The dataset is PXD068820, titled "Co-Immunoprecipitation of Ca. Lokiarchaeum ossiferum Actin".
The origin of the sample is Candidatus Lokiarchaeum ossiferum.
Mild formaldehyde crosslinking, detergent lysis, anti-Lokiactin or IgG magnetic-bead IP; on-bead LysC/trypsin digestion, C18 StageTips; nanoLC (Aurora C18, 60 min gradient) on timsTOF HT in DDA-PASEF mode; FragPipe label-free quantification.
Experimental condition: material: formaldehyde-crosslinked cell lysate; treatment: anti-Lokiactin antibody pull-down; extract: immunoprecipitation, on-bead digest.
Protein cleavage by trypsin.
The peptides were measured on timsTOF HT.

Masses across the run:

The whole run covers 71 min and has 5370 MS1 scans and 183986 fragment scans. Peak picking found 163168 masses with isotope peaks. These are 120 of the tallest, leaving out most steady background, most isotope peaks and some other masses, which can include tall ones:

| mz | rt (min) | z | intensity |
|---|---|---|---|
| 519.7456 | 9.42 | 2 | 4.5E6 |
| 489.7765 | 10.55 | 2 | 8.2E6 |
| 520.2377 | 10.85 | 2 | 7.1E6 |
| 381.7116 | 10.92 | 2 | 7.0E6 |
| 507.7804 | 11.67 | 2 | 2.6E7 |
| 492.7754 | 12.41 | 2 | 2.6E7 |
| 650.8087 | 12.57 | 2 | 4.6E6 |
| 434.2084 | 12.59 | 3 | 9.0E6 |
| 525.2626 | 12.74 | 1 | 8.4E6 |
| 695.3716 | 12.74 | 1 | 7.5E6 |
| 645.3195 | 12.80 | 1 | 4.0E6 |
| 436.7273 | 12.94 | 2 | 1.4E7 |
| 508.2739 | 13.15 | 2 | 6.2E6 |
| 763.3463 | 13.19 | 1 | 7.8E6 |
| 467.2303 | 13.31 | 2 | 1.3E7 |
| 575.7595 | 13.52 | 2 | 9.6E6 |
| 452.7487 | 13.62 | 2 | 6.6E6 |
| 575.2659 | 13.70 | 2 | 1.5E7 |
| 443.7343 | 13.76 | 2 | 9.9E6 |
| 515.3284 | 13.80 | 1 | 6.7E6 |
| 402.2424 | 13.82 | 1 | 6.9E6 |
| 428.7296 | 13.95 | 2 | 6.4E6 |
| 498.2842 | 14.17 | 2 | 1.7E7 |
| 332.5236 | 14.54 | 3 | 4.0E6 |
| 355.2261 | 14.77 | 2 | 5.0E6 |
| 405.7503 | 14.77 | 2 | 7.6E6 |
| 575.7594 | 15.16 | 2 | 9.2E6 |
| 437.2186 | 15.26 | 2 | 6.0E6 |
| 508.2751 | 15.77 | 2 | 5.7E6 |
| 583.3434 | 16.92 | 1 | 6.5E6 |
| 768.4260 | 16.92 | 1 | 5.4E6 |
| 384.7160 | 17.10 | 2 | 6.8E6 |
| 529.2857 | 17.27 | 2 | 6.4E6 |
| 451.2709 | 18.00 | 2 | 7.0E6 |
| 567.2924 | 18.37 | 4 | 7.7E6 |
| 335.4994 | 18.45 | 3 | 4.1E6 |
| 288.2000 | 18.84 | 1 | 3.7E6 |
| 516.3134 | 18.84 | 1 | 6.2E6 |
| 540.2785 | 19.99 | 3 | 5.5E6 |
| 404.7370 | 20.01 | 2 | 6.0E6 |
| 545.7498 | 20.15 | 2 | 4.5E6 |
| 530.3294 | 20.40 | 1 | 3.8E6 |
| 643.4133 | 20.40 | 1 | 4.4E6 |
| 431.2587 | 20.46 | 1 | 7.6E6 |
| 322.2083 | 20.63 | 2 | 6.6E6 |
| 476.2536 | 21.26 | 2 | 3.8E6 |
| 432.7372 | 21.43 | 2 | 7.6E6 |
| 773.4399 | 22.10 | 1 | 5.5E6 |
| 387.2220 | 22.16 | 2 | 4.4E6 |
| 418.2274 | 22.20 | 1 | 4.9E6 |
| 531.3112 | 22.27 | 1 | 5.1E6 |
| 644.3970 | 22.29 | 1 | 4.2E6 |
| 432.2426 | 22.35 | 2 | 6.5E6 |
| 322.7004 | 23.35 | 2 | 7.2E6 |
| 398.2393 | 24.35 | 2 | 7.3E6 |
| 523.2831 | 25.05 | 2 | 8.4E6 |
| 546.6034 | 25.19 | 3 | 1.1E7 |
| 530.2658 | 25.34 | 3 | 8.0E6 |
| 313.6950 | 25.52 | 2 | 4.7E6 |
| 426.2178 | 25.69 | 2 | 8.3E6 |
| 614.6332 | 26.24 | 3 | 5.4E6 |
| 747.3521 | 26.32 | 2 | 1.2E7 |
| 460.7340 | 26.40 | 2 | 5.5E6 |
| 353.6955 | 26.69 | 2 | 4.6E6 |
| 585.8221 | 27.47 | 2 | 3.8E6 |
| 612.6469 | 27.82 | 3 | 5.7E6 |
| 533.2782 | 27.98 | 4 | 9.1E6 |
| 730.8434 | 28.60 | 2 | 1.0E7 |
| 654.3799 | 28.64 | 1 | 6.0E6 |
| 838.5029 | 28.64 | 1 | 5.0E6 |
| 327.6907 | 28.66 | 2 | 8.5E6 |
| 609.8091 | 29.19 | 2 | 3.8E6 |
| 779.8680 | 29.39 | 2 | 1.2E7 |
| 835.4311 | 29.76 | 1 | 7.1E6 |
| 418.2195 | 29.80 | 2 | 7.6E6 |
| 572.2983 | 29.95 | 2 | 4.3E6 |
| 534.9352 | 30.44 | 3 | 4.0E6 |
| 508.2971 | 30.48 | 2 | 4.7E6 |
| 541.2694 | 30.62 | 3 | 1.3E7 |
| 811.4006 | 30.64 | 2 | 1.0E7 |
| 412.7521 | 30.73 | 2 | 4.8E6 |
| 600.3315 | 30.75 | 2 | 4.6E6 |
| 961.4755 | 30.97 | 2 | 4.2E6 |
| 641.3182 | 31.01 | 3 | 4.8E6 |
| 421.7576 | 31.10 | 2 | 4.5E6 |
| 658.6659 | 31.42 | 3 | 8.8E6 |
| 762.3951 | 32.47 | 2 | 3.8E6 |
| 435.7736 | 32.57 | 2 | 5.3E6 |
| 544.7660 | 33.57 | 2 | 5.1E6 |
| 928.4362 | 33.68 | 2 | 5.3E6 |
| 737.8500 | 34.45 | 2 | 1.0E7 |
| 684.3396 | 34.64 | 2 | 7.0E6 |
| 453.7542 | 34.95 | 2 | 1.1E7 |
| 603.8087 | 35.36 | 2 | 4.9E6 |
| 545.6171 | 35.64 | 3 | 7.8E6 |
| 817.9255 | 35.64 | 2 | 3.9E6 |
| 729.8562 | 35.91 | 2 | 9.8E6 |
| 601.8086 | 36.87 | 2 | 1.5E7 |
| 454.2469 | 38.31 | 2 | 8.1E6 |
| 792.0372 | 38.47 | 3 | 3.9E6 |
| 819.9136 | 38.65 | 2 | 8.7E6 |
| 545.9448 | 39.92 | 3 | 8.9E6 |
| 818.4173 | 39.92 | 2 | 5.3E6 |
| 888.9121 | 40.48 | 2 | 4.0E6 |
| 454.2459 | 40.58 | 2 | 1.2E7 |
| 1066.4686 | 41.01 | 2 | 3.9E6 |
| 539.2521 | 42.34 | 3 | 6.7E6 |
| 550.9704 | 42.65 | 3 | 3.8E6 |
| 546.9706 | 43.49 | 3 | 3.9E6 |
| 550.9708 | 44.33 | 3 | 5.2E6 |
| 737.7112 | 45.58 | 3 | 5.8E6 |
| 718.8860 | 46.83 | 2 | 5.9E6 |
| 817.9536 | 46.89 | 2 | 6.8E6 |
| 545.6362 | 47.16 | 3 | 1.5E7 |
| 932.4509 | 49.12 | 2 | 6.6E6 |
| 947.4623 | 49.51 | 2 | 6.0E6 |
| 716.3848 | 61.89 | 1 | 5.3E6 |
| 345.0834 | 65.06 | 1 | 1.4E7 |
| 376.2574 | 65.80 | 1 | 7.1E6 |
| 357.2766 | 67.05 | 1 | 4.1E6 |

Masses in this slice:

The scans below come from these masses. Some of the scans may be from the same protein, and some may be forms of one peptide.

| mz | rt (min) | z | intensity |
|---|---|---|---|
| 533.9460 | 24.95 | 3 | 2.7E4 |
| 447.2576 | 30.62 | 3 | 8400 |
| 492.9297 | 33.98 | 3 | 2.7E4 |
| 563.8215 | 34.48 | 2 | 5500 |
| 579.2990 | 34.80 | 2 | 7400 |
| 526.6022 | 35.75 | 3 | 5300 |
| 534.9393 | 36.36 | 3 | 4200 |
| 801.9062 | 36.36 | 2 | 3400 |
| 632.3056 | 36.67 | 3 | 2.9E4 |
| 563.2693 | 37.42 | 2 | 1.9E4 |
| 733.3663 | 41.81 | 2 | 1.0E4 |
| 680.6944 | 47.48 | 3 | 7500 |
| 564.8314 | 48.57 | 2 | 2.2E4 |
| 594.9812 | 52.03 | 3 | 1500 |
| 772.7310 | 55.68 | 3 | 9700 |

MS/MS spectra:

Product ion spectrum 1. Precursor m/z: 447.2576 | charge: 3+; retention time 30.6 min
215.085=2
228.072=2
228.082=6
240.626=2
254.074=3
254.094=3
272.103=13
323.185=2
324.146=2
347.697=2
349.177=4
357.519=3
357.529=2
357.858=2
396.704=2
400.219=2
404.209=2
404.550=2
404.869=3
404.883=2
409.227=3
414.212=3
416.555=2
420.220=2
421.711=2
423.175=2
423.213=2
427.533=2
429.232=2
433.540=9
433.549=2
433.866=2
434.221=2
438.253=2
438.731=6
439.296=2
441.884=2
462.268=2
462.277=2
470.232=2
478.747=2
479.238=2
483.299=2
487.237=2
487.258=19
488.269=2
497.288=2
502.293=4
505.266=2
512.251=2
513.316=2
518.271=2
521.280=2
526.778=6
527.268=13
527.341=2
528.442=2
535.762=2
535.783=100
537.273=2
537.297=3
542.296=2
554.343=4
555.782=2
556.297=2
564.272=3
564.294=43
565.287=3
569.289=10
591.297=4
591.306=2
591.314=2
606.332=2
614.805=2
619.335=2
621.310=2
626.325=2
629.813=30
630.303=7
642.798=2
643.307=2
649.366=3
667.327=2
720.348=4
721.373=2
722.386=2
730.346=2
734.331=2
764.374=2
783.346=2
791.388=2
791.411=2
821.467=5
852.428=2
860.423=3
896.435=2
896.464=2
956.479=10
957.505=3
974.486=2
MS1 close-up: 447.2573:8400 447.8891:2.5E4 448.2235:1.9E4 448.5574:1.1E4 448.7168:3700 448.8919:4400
Annotated peaks: y8++ at 429.232 | b5 at 483.299 | y5 at 502.293 | b6 at 554.343 | y6 at 649.366
Rank 1: GRGIVAHFGLQGK, high, 85%
Protein: 2-amino-3-ketobutyrate coenzyme A ligase (NEF87_000165, A0ABY6HKG1)

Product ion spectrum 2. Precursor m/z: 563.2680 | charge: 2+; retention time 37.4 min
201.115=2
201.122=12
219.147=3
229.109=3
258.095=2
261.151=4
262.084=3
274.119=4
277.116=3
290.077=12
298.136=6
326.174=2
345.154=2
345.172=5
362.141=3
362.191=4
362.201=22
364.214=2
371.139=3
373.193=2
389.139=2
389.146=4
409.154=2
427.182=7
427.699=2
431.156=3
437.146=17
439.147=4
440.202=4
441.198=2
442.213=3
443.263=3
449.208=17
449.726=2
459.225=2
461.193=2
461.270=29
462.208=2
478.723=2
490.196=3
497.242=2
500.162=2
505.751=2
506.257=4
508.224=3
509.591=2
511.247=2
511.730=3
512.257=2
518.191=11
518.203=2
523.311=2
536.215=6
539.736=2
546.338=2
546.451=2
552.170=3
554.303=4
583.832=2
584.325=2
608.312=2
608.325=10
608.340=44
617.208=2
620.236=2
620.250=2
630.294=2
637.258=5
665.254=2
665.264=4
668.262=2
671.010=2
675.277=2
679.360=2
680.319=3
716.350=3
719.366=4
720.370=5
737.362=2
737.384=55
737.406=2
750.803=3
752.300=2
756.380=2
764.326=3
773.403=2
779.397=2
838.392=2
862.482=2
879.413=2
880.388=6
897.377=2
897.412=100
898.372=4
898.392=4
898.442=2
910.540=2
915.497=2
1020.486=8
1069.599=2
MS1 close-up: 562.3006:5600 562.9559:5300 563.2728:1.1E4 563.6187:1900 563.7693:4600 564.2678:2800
Annotated peaks: a2 at 201.122 | y2 at 261.151 | int. C[+57.0215]E-CO at 262.084 | int. LC[+57.0215] at 274.119 | int. EF at 277.116 | int. C[+57.0215]E at 290.077 | y3-NH3 at 345.172 | y3 at 362.201 | b3-H2O at 371.139 | b3 at 389.146 | int. C[+57.0215]EF at 437.146 | y7-H2O++ at 440.202 | y4-H2O at 443.263 | y7++ at 449.208 | y4 at 461.270 | a4 at 490.196 | y8-NH3++ at 497.242 | y8++ at 505.751 | b4 at 518.191 | int. C[+57.0215]EFV at 536.215 | y5 at 608.340 | b5 at 665.264 | y6-H2O at 719.366 | y6 at 737.384 | b6 at 764.326 | y7-H2O at 879.413 | y7-NH3 at 880.388 | y7 at 897.412
Rank 1: DLC[+57.0215]EFVTNK, very high, 99%
Protein: 2-amino-3-ketobutyrate coenzyme A ligase (NEF87_000165, A0ABY6HKG1)

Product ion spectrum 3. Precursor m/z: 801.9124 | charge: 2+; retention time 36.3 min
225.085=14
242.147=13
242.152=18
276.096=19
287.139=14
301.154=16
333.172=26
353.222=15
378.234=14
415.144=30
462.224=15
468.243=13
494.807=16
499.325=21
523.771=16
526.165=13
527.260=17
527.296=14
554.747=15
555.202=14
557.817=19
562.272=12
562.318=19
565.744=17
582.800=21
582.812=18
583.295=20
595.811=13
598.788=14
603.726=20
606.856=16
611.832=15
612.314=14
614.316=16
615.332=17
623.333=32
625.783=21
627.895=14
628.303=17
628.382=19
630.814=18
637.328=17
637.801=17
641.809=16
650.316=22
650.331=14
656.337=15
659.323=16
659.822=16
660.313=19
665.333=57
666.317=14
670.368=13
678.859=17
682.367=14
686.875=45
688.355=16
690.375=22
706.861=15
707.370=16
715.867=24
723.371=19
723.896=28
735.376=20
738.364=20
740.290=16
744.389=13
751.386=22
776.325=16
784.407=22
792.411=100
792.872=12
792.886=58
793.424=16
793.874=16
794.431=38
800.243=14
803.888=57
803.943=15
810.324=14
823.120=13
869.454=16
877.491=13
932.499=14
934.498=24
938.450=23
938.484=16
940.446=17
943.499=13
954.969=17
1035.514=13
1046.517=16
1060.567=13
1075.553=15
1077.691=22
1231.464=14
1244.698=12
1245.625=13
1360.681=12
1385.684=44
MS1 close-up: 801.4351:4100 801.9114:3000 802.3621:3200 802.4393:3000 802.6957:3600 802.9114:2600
Annotated peaks: y3 at 333.172 | y4 at 462.224 | y11-H2O++ at 650.316 | y11++ at 659.323 | y11++ isotope at 659.822 | b6 at 665.333 | y12-H2O++ at 706.861 | y12-H2O++ isotope at 707.370 | y12++ at 715.867 | y6 at 738.364 | y13++ at 751.386 | y8 at 938.484 | y9 at 1075.553 | b12 at 1385.684
Rank 1: TALQNHLSYLEDAK, high, 90%
Protein: HTH arsR-type domain-containing protein (NEF87_001529, A0ABY6HRP7)

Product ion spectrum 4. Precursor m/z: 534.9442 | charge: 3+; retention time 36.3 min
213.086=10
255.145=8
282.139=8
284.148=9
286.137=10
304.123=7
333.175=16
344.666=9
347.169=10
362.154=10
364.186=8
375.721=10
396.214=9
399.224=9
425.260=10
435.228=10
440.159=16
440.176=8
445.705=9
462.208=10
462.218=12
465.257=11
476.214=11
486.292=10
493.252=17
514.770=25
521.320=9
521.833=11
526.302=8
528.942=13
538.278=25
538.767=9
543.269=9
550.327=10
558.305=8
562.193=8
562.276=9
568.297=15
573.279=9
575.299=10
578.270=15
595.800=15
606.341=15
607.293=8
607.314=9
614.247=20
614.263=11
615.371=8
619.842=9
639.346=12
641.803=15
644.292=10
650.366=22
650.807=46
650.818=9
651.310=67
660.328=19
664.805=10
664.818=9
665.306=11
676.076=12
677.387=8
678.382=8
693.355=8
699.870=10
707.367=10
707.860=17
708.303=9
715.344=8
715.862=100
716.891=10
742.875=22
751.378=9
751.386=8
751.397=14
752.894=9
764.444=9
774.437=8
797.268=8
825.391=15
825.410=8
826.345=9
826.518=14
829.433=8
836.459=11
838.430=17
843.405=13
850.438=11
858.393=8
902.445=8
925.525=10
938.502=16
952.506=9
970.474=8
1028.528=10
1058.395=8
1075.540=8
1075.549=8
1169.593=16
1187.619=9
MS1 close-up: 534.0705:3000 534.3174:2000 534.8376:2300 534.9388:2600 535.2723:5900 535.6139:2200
Same neutral mass as scan 3, in a different charge state and at about the same time. The peaks in common include scan 3's y3, y4, y8, y9, y12++ and y13++.
Annotated peaks: y3 at 333.175 | int. LSY at 364.186 | y4 at 462.218 | int. LQNH at 493.252 | b9++ at 514.770 | precursor-H2O+++ at 528.942 | y9++ at 538.278 | y5 at 575.299 | y11-NH3++ at 650.807 | y11-NH3++ isotope at 651.310 | y12-NH3++ at 707.367 | y12++ at 715.862 | y13-NH3++ at 742.875 | y13++ at 751.386 | y7 at 825.391 | y8 at 938.502 | b9 at 1028.528 | y9 at 1075.540
Rank 1: TALQNHLSYLEDAK, very high, 99%
Protein: HTH arsR-type domain-containing protein (NEF87_001529, A0ABY6HRP7)

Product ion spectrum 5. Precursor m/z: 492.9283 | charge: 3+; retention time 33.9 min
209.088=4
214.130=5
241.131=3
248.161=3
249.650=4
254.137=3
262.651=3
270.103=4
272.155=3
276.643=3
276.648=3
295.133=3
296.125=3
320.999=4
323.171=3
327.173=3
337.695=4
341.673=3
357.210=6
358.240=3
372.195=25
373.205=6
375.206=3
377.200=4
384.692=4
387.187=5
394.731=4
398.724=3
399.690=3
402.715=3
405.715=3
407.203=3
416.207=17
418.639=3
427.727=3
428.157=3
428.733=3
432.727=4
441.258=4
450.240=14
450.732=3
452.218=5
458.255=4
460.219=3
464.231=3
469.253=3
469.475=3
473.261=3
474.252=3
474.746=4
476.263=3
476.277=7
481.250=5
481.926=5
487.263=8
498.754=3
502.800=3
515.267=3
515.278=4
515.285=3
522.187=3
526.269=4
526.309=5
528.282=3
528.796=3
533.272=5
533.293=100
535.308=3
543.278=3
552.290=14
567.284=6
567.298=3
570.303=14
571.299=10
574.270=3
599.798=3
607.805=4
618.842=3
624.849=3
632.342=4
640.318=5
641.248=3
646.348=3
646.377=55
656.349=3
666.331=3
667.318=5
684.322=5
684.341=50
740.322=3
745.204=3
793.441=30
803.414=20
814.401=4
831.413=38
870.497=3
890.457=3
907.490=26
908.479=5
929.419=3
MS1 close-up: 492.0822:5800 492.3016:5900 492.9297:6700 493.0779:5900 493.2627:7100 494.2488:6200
Annotated peaks: b2-NH3 at 241.131 | b5-H2O++ at 276.648 | y3-H2O at 357.210 | b3 at 372.195 | int. GTEV at 387.187 | b7-H2O++ at 407.203 | b7++ at 416.207 | a4 at 441.258 | b4-NH3 at 452.218 | y4-H2O at 458.255 | int. PTNF at 460.219 | b8-NH3++ at 464.231 | b4 at 469.253 | y4 at 476.277 | precursor-NH3+++ at 487.263 | y5-H2O at 515.285 | y5 at 533.293 | b10-NH3++ at 543.278 | b5-H2O at 552.290 | b5 at 570.303 | b11-NH3++ at 607.805 | y6 at 646.377 | a6 at 656.349 | b6-H2O at 666.331 | b6-NH3 at 667.318 | b6 at 684.341 | y7 at 793.441 | a7 at 803.414 | b7 at 831.413 | y8-NH3 at 890.457 | y8 at 907.490
Rank 1: TRNPTNFLGTEVK, very high, 99%
Protein: 2-amino-3-ketobutyrate coenzyme A ligase (NEF87_000165, A0ABY6HKG1)

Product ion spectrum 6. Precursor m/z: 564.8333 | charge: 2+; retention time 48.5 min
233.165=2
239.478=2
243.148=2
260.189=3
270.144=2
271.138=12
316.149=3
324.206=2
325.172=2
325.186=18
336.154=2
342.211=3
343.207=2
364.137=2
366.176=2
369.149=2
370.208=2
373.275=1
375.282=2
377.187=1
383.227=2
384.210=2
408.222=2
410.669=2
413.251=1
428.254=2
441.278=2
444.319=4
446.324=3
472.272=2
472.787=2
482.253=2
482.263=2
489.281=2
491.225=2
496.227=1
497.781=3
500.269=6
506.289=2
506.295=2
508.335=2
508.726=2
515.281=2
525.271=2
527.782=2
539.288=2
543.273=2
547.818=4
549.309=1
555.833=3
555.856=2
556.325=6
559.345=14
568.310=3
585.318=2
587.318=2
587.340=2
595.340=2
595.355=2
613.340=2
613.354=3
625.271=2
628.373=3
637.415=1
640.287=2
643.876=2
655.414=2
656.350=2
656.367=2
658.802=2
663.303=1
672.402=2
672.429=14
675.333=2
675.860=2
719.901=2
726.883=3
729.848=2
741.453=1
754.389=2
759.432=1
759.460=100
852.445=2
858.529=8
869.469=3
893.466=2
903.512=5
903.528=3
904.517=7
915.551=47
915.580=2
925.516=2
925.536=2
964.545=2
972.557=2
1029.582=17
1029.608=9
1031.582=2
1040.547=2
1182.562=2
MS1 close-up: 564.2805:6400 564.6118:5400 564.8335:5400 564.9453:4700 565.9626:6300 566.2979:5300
Annotated peaks: a3 at 243.148 | b3 at 271.138 | int. SLD at 316.149 | a4 at 342.211 | b4 at 370.208 | y4 at 444.319 | y10-H2O++ at 506.295 | precursor-H2O++ at 555.833 | precursor-NH3++ at 556.325 | y5 at 559.345 | y6 at 672.429 | y7-H2O at 741.453 | y7 at 759.460 | b9-NH3 at 852.445 | y8 at 858.529 | b9 at 869.469 | y9 at 915.551 | b10-H2O at 964.545 | y10 at 1029.582
Rank 1: VNGVSLDALIK, very high, 99%
Protein: Small ribosomal subunit protein uS12 (rps12, A0ABY6HP38)

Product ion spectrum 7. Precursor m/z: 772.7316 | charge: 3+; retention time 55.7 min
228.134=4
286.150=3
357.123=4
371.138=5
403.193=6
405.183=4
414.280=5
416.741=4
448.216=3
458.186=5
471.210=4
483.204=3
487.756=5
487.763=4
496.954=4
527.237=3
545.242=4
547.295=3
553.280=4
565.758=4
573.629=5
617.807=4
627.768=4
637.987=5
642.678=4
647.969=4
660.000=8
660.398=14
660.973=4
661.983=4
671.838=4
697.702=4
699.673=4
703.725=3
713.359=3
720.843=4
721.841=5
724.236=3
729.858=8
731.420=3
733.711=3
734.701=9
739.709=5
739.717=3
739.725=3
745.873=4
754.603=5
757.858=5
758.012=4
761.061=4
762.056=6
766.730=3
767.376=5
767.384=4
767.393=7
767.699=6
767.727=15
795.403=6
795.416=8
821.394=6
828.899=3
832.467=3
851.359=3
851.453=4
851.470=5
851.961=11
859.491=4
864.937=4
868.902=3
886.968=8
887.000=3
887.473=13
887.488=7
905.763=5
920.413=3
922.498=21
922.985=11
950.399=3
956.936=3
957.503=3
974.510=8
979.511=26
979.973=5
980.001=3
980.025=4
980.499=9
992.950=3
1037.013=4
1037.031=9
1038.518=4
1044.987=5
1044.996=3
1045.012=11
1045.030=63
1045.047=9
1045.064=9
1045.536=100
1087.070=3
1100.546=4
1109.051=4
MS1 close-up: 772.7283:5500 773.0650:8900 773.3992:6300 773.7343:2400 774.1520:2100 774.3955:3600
Annotated peaks: b2 at 228.134 | y9++ at 487.763 | b5-NH3 at 527.237 | y6 at 660.398 | b12++ at 671.838 | b13-NH3++ at 720.843 | y7 at 731.420 | y20+++ at 739.709 | precursor-H2O+++ at 766.730 | b15++ at 828.899 | y15++ at 851.453 | y8 at 859.491 | y16++ at 886.968 | y16++ isotope at 887.473 | y17++ at 922.498 | y9-NH3 at 957.503 | y9 at 974.510 | y18++ at 979.511 | y19++ at 1045.030 | y19++ isotope at 1045.536 | y20-NH3++ at 1100.546 | y20++ at 1109.051
Rank 1: VQMNAALTREDLDQALASIEK, very high, 99%
Protein: 2-amino-3-ketobutyrate coenzyme A ligase (NEF87_000165, A0ABY6HKG1)

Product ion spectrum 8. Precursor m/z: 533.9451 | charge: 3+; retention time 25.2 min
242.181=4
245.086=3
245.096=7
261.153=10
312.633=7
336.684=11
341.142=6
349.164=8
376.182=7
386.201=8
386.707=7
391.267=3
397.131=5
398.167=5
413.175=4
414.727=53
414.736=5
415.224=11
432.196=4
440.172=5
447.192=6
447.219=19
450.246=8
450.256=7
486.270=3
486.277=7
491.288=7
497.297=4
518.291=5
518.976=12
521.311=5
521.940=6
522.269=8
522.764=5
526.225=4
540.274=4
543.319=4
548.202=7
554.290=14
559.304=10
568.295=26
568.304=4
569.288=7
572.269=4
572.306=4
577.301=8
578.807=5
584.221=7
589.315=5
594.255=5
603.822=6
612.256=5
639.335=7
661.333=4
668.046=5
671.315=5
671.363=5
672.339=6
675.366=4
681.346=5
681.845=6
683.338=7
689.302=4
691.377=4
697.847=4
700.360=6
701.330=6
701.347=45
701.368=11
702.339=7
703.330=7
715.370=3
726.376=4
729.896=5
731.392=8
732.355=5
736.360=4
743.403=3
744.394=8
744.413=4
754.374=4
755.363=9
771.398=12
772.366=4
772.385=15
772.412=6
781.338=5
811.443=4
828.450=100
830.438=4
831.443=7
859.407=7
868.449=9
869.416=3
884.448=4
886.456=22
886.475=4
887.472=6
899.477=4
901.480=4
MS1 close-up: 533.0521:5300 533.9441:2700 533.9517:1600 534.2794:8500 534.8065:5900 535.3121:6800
Annotated peaks: -
Rank 1: unassigned

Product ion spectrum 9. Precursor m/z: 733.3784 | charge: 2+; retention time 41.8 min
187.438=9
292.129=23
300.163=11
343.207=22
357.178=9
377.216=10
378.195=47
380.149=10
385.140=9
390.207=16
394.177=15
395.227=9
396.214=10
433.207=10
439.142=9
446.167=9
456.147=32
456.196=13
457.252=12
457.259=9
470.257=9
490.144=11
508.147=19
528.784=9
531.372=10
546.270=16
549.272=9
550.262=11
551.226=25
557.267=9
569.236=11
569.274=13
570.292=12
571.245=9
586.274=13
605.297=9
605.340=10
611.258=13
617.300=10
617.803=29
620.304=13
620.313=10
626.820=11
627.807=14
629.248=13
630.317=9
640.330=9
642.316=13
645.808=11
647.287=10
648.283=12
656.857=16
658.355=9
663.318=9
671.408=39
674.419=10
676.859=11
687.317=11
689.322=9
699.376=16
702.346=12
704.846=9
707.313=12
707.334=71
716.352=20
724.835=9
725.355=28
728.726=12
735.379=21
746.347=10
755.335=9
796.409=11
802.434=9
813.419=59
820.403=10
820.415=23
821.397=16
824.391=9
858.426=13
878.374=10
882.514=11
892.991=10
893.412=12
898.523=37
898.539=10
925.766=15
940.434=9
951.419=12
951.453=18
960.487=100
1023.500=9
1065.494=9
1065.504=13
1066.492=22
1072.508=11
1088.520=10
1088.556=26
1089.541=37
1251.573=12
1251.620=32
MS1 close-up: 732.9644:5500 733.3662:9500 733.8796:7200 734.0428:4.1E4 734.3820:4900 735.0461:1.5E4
Annotated peaks: y3 at 343.207 | int. NEL at 357.178 | b3 at 378.195 | y4 at 457.252 | y10-H2O++ at 617.300 | y10-NH3++ at 617.803 | y6 at 699.376 | y7-NH3 at 796.409 | y7 at 813.419 | y8 at 960.487 | y9 at 1088.556 | y10 at 1251.620
Rank 1: TIYQFNELNAPR, very high, 99%
Protein: HTH arsR-type domain-containing protein (NEF87_001529, A0ABY6HRP7)

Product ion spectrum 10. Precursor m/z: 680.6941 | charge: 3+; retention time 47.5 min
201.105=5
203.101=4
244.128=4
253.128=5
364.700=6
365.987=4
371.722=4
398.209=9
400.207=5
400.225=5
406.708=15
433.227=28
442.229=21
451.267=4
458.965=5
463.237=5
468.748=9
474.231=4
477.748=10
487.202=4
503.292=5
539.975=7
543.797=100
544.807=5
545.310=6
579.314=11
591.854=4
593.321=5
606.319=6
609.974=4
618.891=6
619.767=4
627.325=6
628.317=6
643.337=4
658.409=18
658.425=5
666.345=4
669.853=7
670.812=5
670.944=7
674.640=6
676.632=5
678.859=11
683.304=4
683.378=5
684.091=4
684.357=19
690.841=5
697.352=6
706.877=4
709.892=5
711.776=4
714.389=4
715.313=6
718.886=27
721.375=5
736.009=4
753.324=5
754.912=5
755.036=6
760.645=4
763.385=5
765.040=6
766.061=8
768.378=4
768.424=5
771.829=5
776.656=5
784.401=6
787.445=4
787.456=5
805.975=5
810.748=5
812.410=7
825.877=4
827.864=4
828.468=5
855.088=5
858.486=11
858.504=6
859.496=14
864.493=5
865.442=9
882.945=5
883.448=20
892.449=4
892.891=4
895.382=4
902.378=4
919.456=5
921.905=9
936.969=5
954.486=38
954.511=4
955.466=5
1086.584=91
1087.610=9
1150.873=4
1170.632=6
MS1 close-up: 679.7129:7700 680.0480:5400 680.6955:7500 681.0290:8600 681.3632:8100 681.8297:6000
Annotated peaks: b7++ at 406.708 | b8-H2O++ at 433.227 | b8++ at 442.229 | b9-H2O++ at 468.748 | b9++ at 477.748 | y10++ at 543.797 | y11++ at 579.314 | y12-NH3++ at 606.319 | y6 at 658.409 | b6-H2O at 666.345 | y13-H2O++ at 669.853 | y13++ at 678.859 | b6 at 684.357 | b15-NH3++ at 768.378 | y7 at 787.456 | b7 at 812.410 | y8 at 858.486 | b8-H2O at 865.442 | b8 at 883.448 | b9 at 954.486 | y10 at 1086.584
Rank 1: EKTDPLQAAPMAEGIVLEK, high, 90%
Protein: Small ribosomal subunit protein uS12 (rps12, A0ABY6HP38)

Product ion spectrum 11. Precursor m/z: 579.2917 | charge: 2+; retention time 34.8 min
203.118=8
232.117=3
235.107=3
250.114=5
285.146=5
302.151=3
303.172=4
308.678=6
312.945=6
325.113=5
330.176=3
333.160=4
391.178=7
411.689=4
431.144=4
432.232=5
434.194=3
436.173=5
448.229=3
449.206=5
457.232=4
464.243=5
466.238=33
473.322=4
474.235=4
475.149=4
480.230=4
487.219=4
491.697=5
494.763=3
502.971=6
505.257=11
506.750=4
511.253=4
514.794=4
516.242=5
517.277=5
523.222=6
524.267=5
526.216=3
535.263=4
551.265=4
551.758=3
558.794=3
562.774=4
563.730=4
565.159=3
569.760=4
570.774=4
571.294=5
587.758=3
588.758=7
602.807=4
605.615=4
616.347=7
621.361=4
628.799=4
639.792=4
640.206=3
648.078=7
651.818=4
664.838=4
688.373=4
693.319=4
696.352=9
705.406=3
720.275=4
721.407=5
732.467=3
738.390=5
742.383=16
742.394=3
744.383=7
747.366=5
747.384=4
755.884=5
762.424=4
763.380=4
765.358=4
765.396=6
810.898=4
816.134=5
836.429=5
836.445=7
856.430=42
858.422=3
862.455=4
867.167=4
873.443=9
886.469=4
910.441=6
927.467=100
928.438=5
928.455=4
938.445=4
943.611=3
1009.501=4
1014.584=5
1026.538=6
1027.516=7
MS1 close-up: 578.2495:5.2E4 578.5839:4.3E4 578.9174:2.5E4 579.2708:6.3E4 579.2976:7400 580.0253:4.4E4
Annotated peaks: a2 at 203.118 | b3 at 302.151 | y2 at 303.172 | y3-H2O at 448.229 | y3-NH3 at 449.206 | y7++ at 464.243 | y3 at 466.238 | y8-NH3++ at 505.257 | precursor-NH3++ at 570.774 | y5 at 742.383 | y6 at 856.430 | y7-NH3 at 910.441 | y7 at 927.467 | y8-NH3 at 1009.501 | y8 at 1026.538
Rank 1: MVANYLYQR, very high, 99%
Protein: proteasome endopeptidase complex (NEF87_002449, A0ABY6HRM8)

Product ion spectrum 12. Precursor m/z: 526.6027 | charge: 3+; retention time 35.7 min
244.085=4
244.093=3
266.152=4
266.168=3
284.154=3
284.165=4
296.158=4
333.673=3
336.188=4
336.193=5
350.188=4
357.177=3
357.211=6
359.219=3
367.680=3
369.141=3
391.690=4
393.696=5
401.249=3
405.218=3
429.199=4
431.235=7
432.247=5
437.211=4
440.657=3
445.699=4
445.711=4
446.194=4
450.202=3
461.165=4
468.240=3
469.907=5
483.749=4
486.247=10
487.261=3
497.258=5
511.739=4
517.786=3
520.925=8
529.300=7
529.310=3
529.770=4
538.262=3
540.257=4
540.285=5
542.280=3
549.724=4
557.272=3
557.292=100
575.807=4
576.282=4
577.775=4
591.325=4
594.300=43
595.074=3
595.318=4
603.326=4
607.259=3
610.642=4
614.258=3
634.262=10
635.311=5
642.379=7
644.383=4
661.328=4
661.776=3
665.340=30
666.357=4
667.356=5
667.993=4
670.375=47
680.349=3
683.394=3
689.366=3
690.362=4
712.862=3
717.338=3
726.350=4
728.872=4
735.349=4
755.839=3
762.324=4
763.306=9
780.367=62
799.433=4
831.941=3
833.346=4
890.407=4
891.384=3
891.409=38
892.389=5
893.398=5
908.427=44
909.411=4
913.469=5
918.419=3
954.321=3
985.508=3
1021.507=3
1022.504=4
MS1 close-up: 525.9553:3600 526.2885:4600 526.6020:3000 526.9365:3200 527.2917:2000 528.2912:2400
Annotated peaks: int. QD at 244.093 | int. IQD at 357.177 | int. DELA at 429.199 | y3 at 431.235 | y7-H2O++ at 445.711 | b4-H2O at 468.240 | b9-H2O++ at 483.749 | b4 at 486.247 | precursor-NH3+++ at 520.925 | a5 at 529.300 | y9-NH3++ at 538.262 | b5-NH3 at 540.257 | b5 at 557.292 | y4 at 594.300 | y10++ at 603.326 | a6 at 642.379 | y5 at 665.340 | b6 at 670.375 | y6 at 780.367 | y7-H2O at 890.407 | y7-NH3 at 891.409 | y7 at 908.427 | b8 at 913.469 | y8 at 1021.507 | y8 isotope at 1022.504
Rank 1: KDELAIQDAYFHK, very high, 99%
Protein: HTH arsR-type domain-containing protein (NEF87_001529, A0ABY6HRP7)

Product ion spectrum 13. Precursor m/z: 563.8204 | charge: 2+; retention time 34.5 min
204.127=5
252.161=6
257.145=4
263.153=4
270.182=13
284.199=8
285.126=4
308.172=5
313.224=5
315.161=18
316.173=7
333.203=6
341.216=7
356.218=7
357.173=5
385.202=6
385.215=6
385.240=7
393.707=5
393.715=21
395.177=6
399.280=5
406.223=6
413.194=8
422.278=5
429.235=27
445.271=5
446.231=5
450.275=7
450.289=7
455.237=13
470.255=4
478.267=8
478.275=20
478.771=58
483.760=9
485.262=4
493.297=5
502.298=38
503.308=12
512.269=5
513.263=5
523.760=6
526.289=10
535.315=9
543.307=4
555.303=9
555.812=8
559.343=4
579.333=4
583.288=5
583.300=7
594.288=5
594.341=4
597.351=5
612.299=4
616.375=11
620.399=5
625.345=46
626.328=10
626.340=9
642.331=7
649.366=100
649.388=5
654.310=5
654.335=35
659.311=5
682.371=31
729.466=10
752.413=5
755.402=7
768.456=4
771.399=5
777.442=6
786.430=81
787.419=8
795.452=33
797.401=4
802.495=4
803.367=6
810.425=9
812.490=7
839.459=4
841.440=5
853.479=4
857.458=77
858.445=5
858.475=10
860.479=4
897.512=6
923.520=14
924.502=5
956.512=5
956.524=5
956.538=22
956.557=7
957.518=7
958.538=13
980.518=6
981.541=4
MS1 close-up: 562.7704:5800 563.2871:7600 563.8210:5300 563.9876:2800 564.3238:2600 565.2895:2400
Relative to scan 1, this peptide measures about 213.12 Da lighter. Shared peaks include scan 1's y5, y6 and y8++. Moved by the same mass: that scan's b5 to 270.182 (b3 here), b6 to 341.216 (b4 here).
Annotated peaks: b3 at 270.182 | int. IVA at 284.199 | int. VAH at 308.172 | a4 at 313.224 | y3-NH3 at 315.161 | b4 at 341.216 | y7-NH3++ at 385.202 | y7++ at 393.715 | int. AHFG at 413.194 | y8++ at 429.235 | y4 at 445.271 | int. VAHF at 455.237 | y9-NH3++ at 470.255 | b5 at 478.275 | y9++ at 478.771 | y5 at 502.298 | y10++ at 535.315 | precursor-NH3++ at 555.303 | a6 at 597.351 | b6 at 625.345 | y6 at 649.366 | b7 at 682.371 | b8-H2O at 777.442 | y7 at 786.430 | b8 at 795.452 | y8 at 857.458 | b9 at 923.520 | y9 at 956.538 | b10 at 980.518
Rank 1: GIVAHFGLQGK, very high, 99%
Protein: 2-amino-3-ketobutyrate coenzyme A ligase (NEF87_000165, A0ABY6HKG1)

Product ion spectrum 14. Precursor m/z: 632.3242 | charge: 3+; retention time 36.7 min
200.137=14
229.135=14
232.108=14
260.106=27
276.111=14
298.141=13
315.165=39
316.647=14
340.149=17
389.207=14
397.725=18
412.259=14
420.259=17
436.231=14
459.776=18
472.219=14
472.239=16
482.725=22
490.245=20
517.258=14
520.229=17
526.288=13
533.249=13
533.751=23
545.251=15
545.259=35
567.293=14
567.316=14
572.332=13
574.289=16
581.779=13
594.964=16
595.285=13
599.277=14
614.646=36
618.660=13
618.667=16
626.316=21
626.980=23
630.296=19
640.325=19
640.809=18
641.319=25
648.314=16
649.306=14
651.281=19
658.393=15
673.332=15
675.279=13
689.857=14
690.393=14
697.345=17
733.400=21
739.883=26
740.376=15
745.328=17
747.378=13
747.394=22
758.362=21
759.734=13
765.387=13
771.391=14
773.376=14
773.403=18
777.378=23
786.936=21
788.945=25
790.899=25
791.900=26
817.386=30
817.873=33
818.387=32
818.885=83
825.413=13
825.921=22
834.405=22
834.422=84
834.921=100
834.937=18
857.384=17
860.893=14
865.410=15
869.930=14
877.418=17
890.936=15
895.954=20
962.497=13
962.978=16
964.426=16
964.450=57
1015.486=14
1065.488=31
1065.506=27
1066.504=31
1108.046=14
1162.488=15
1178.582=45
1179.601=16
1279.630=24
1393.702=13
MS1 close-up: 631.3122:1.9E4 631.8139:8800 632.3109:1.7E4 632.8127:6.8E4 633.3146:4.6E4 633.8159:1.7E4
Annotated peaks: a2 at 200.137 | b3-NH3 at 298.141 | b3 at 315.165 | int. LSST at 389.207 | y8++ at 482.725 | y9++ at 533.249 | precursor-H2O+++ at 626.316 | y5-H2O at 630.296 | y11++ at 640.325 | y5 at 648.314 | y13++ at 747.378 | y6-H2O at 758.362 | y14++ at 790.899 | y15-H2O++ at 825.413 | y15-H2O++ isotope at 825.921 | y15++ at 834.422 | y15++ isotope at 834.921 | y7 at 877.418 | y8 at 964.450 | y9 at 1065.488 | y10 at 1178.582 | y11 at 1279.630 | b13-NH3 at 1393.702
Rank 1: NLSSTLTLTSTQYNSHK, very high, 99%

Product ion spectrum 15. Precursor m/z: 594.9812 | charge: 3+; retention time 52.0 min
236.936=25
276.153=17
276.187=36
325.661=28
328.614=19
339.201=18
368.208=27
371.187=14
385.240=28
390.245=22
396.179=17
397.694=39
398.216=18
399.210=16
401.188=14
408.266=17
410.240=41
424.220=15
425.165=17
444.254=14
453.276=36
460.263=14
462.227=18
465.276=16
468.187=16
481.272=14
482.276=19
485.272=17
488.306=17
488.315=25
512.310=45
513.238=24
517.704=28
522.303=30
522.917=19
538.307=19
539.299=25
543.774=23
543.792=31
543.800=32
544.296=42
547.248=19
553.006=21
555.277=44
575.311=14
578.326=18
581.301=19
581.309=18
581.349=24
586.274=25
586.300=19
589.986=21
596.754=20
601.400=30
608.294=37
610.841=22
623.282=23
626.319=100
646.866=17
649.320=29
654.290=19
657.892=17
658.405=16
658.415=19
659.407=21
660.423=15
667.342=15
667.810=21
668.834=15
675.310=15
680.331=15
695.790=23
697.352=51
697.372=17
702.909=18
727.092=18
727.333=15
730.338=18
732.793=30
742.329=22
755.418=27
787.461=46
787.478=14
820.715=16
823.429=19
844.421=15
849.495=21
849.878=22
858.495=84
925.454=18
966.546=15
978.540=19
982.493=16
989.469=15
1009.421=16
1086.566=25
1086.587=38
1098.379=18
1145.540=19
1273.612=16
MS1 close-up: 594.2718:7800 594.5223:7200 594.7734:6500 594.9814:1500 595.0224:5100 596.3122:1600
Relative to scan 10, this peptide measures about 257.14 Da lighter. Recurring here: scan 10's y6, y7, y8, y10 and y10++. Shifted by that mass: that scan's b7 to 555.277 (b5 here), b8 to 626.319 (b6 here), b9 to 697.352 (b7 here).
Annotated peaks: y2 at 276.153 | int. PLQ at 339.201 | int. PLQA at 410.240 | y4 at 488.306 | y10++ at 543.800 | b5 at 555.277 | y5 at 601.400 | b6-H2O at 608.294 | b6 at 626.319 | y6 at 658.415 | b7-NH3 at 680.331 | b7 at 697.352 | y7 at 787.461 | y8 at 858.495 | b9 at 925.454 | y10 at 1086.587
Rank 1: TDPLQAAPMAEGIVLEK, very high, 99%
Protein: Small ribosomal subunit protein uS12 (rps12, A0ABY6HP38)

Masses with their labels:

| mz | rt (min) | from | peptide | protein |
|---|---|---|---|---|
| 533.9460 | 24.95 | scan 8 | no label | - |
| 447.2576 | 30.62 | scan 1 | GRGIVAHFGLQGK | 2-amino-3-ketobutyrate coenzyme A ligase (A0ABY6HKG1) |
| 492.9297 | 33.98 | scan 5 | TRNPTNFLGTEVK | 2-amino-3-ketobutyrate coenzyme A ligase (A0ABY6HKG1) |
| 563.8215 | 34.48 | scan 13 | GIVAHFGLQGK | 2-amino-3-ketobutyrate coenzyme A ligase (A0ABY6HKG1) |
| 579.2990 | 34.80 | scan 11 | MVANYLYQR | proteasome endopeptidase complex (A0ABY6HRM8) |
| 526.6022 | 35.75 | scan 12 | KDELAIQDAYFHK | HTH arsR-type domain-containing protein (A0ABY6HRP7) |
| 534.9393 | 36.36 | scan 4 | TALQNHLSYLEDAK | HTH arsR-type domain-containing protein (A0ABY6HRP7) |
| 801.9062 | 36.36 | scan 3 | TALQNHLSYLEDAK | HTH arsR-type domain-containing protein (A0ABY6HRP7) |
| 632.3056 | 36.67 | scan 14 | NLSSTLTLTSTQYNSHK | - |
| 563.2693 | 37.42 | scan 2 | DLC[+57.0215]EFVTNK | 2-amino-3-ketobutyrate coenzyme A ligase (A0ABY6HKG1) |
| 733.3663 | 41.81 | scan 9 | TIYQFNELNAPR | HTH arsR-type domain-containing protein (A0ABY6HRP7) |
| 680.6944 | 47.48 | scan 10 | EKTDPLQAAPMAEGIVLEK | rps12 |
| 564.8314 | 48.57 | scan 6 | VNGVSLDALIK | rps12 |
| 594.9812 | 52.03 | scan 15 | TDPLQAAPMAEGIVLEK | rps12 |
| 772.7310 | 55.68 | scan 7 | VQMNAALTREDLDQALASIEK | 2-amino-3-ketobutyrate coenzyme A ligase (A0ABY6HKG1) |

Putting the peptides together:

- Scans 1, 2, 5, 7 and 13: 5 peptides of 2-amino-3-ketobutyrate coenzyme A ligase (NEF87_000165, A0ABY6HKG1). These scans cover residues 2-14, 220-232, 256-264 and 367-387 of its 395 residues.
- Scans 3, 4, 9 and 12: 3 peptides of HTH arsR-type domain-containing protein (NEF87_001529, A0ABY6HRP7). These scans cover residues 59-72, 180-192 and 285-296 of its 462 residues.
- Scans 6, 10 and 15: 3 peptides of Small ribosomal subunit protein uS12 (rps12, A0ABY6HP38). These scans cover residues 39-57 and 129-139 of its 147 residues.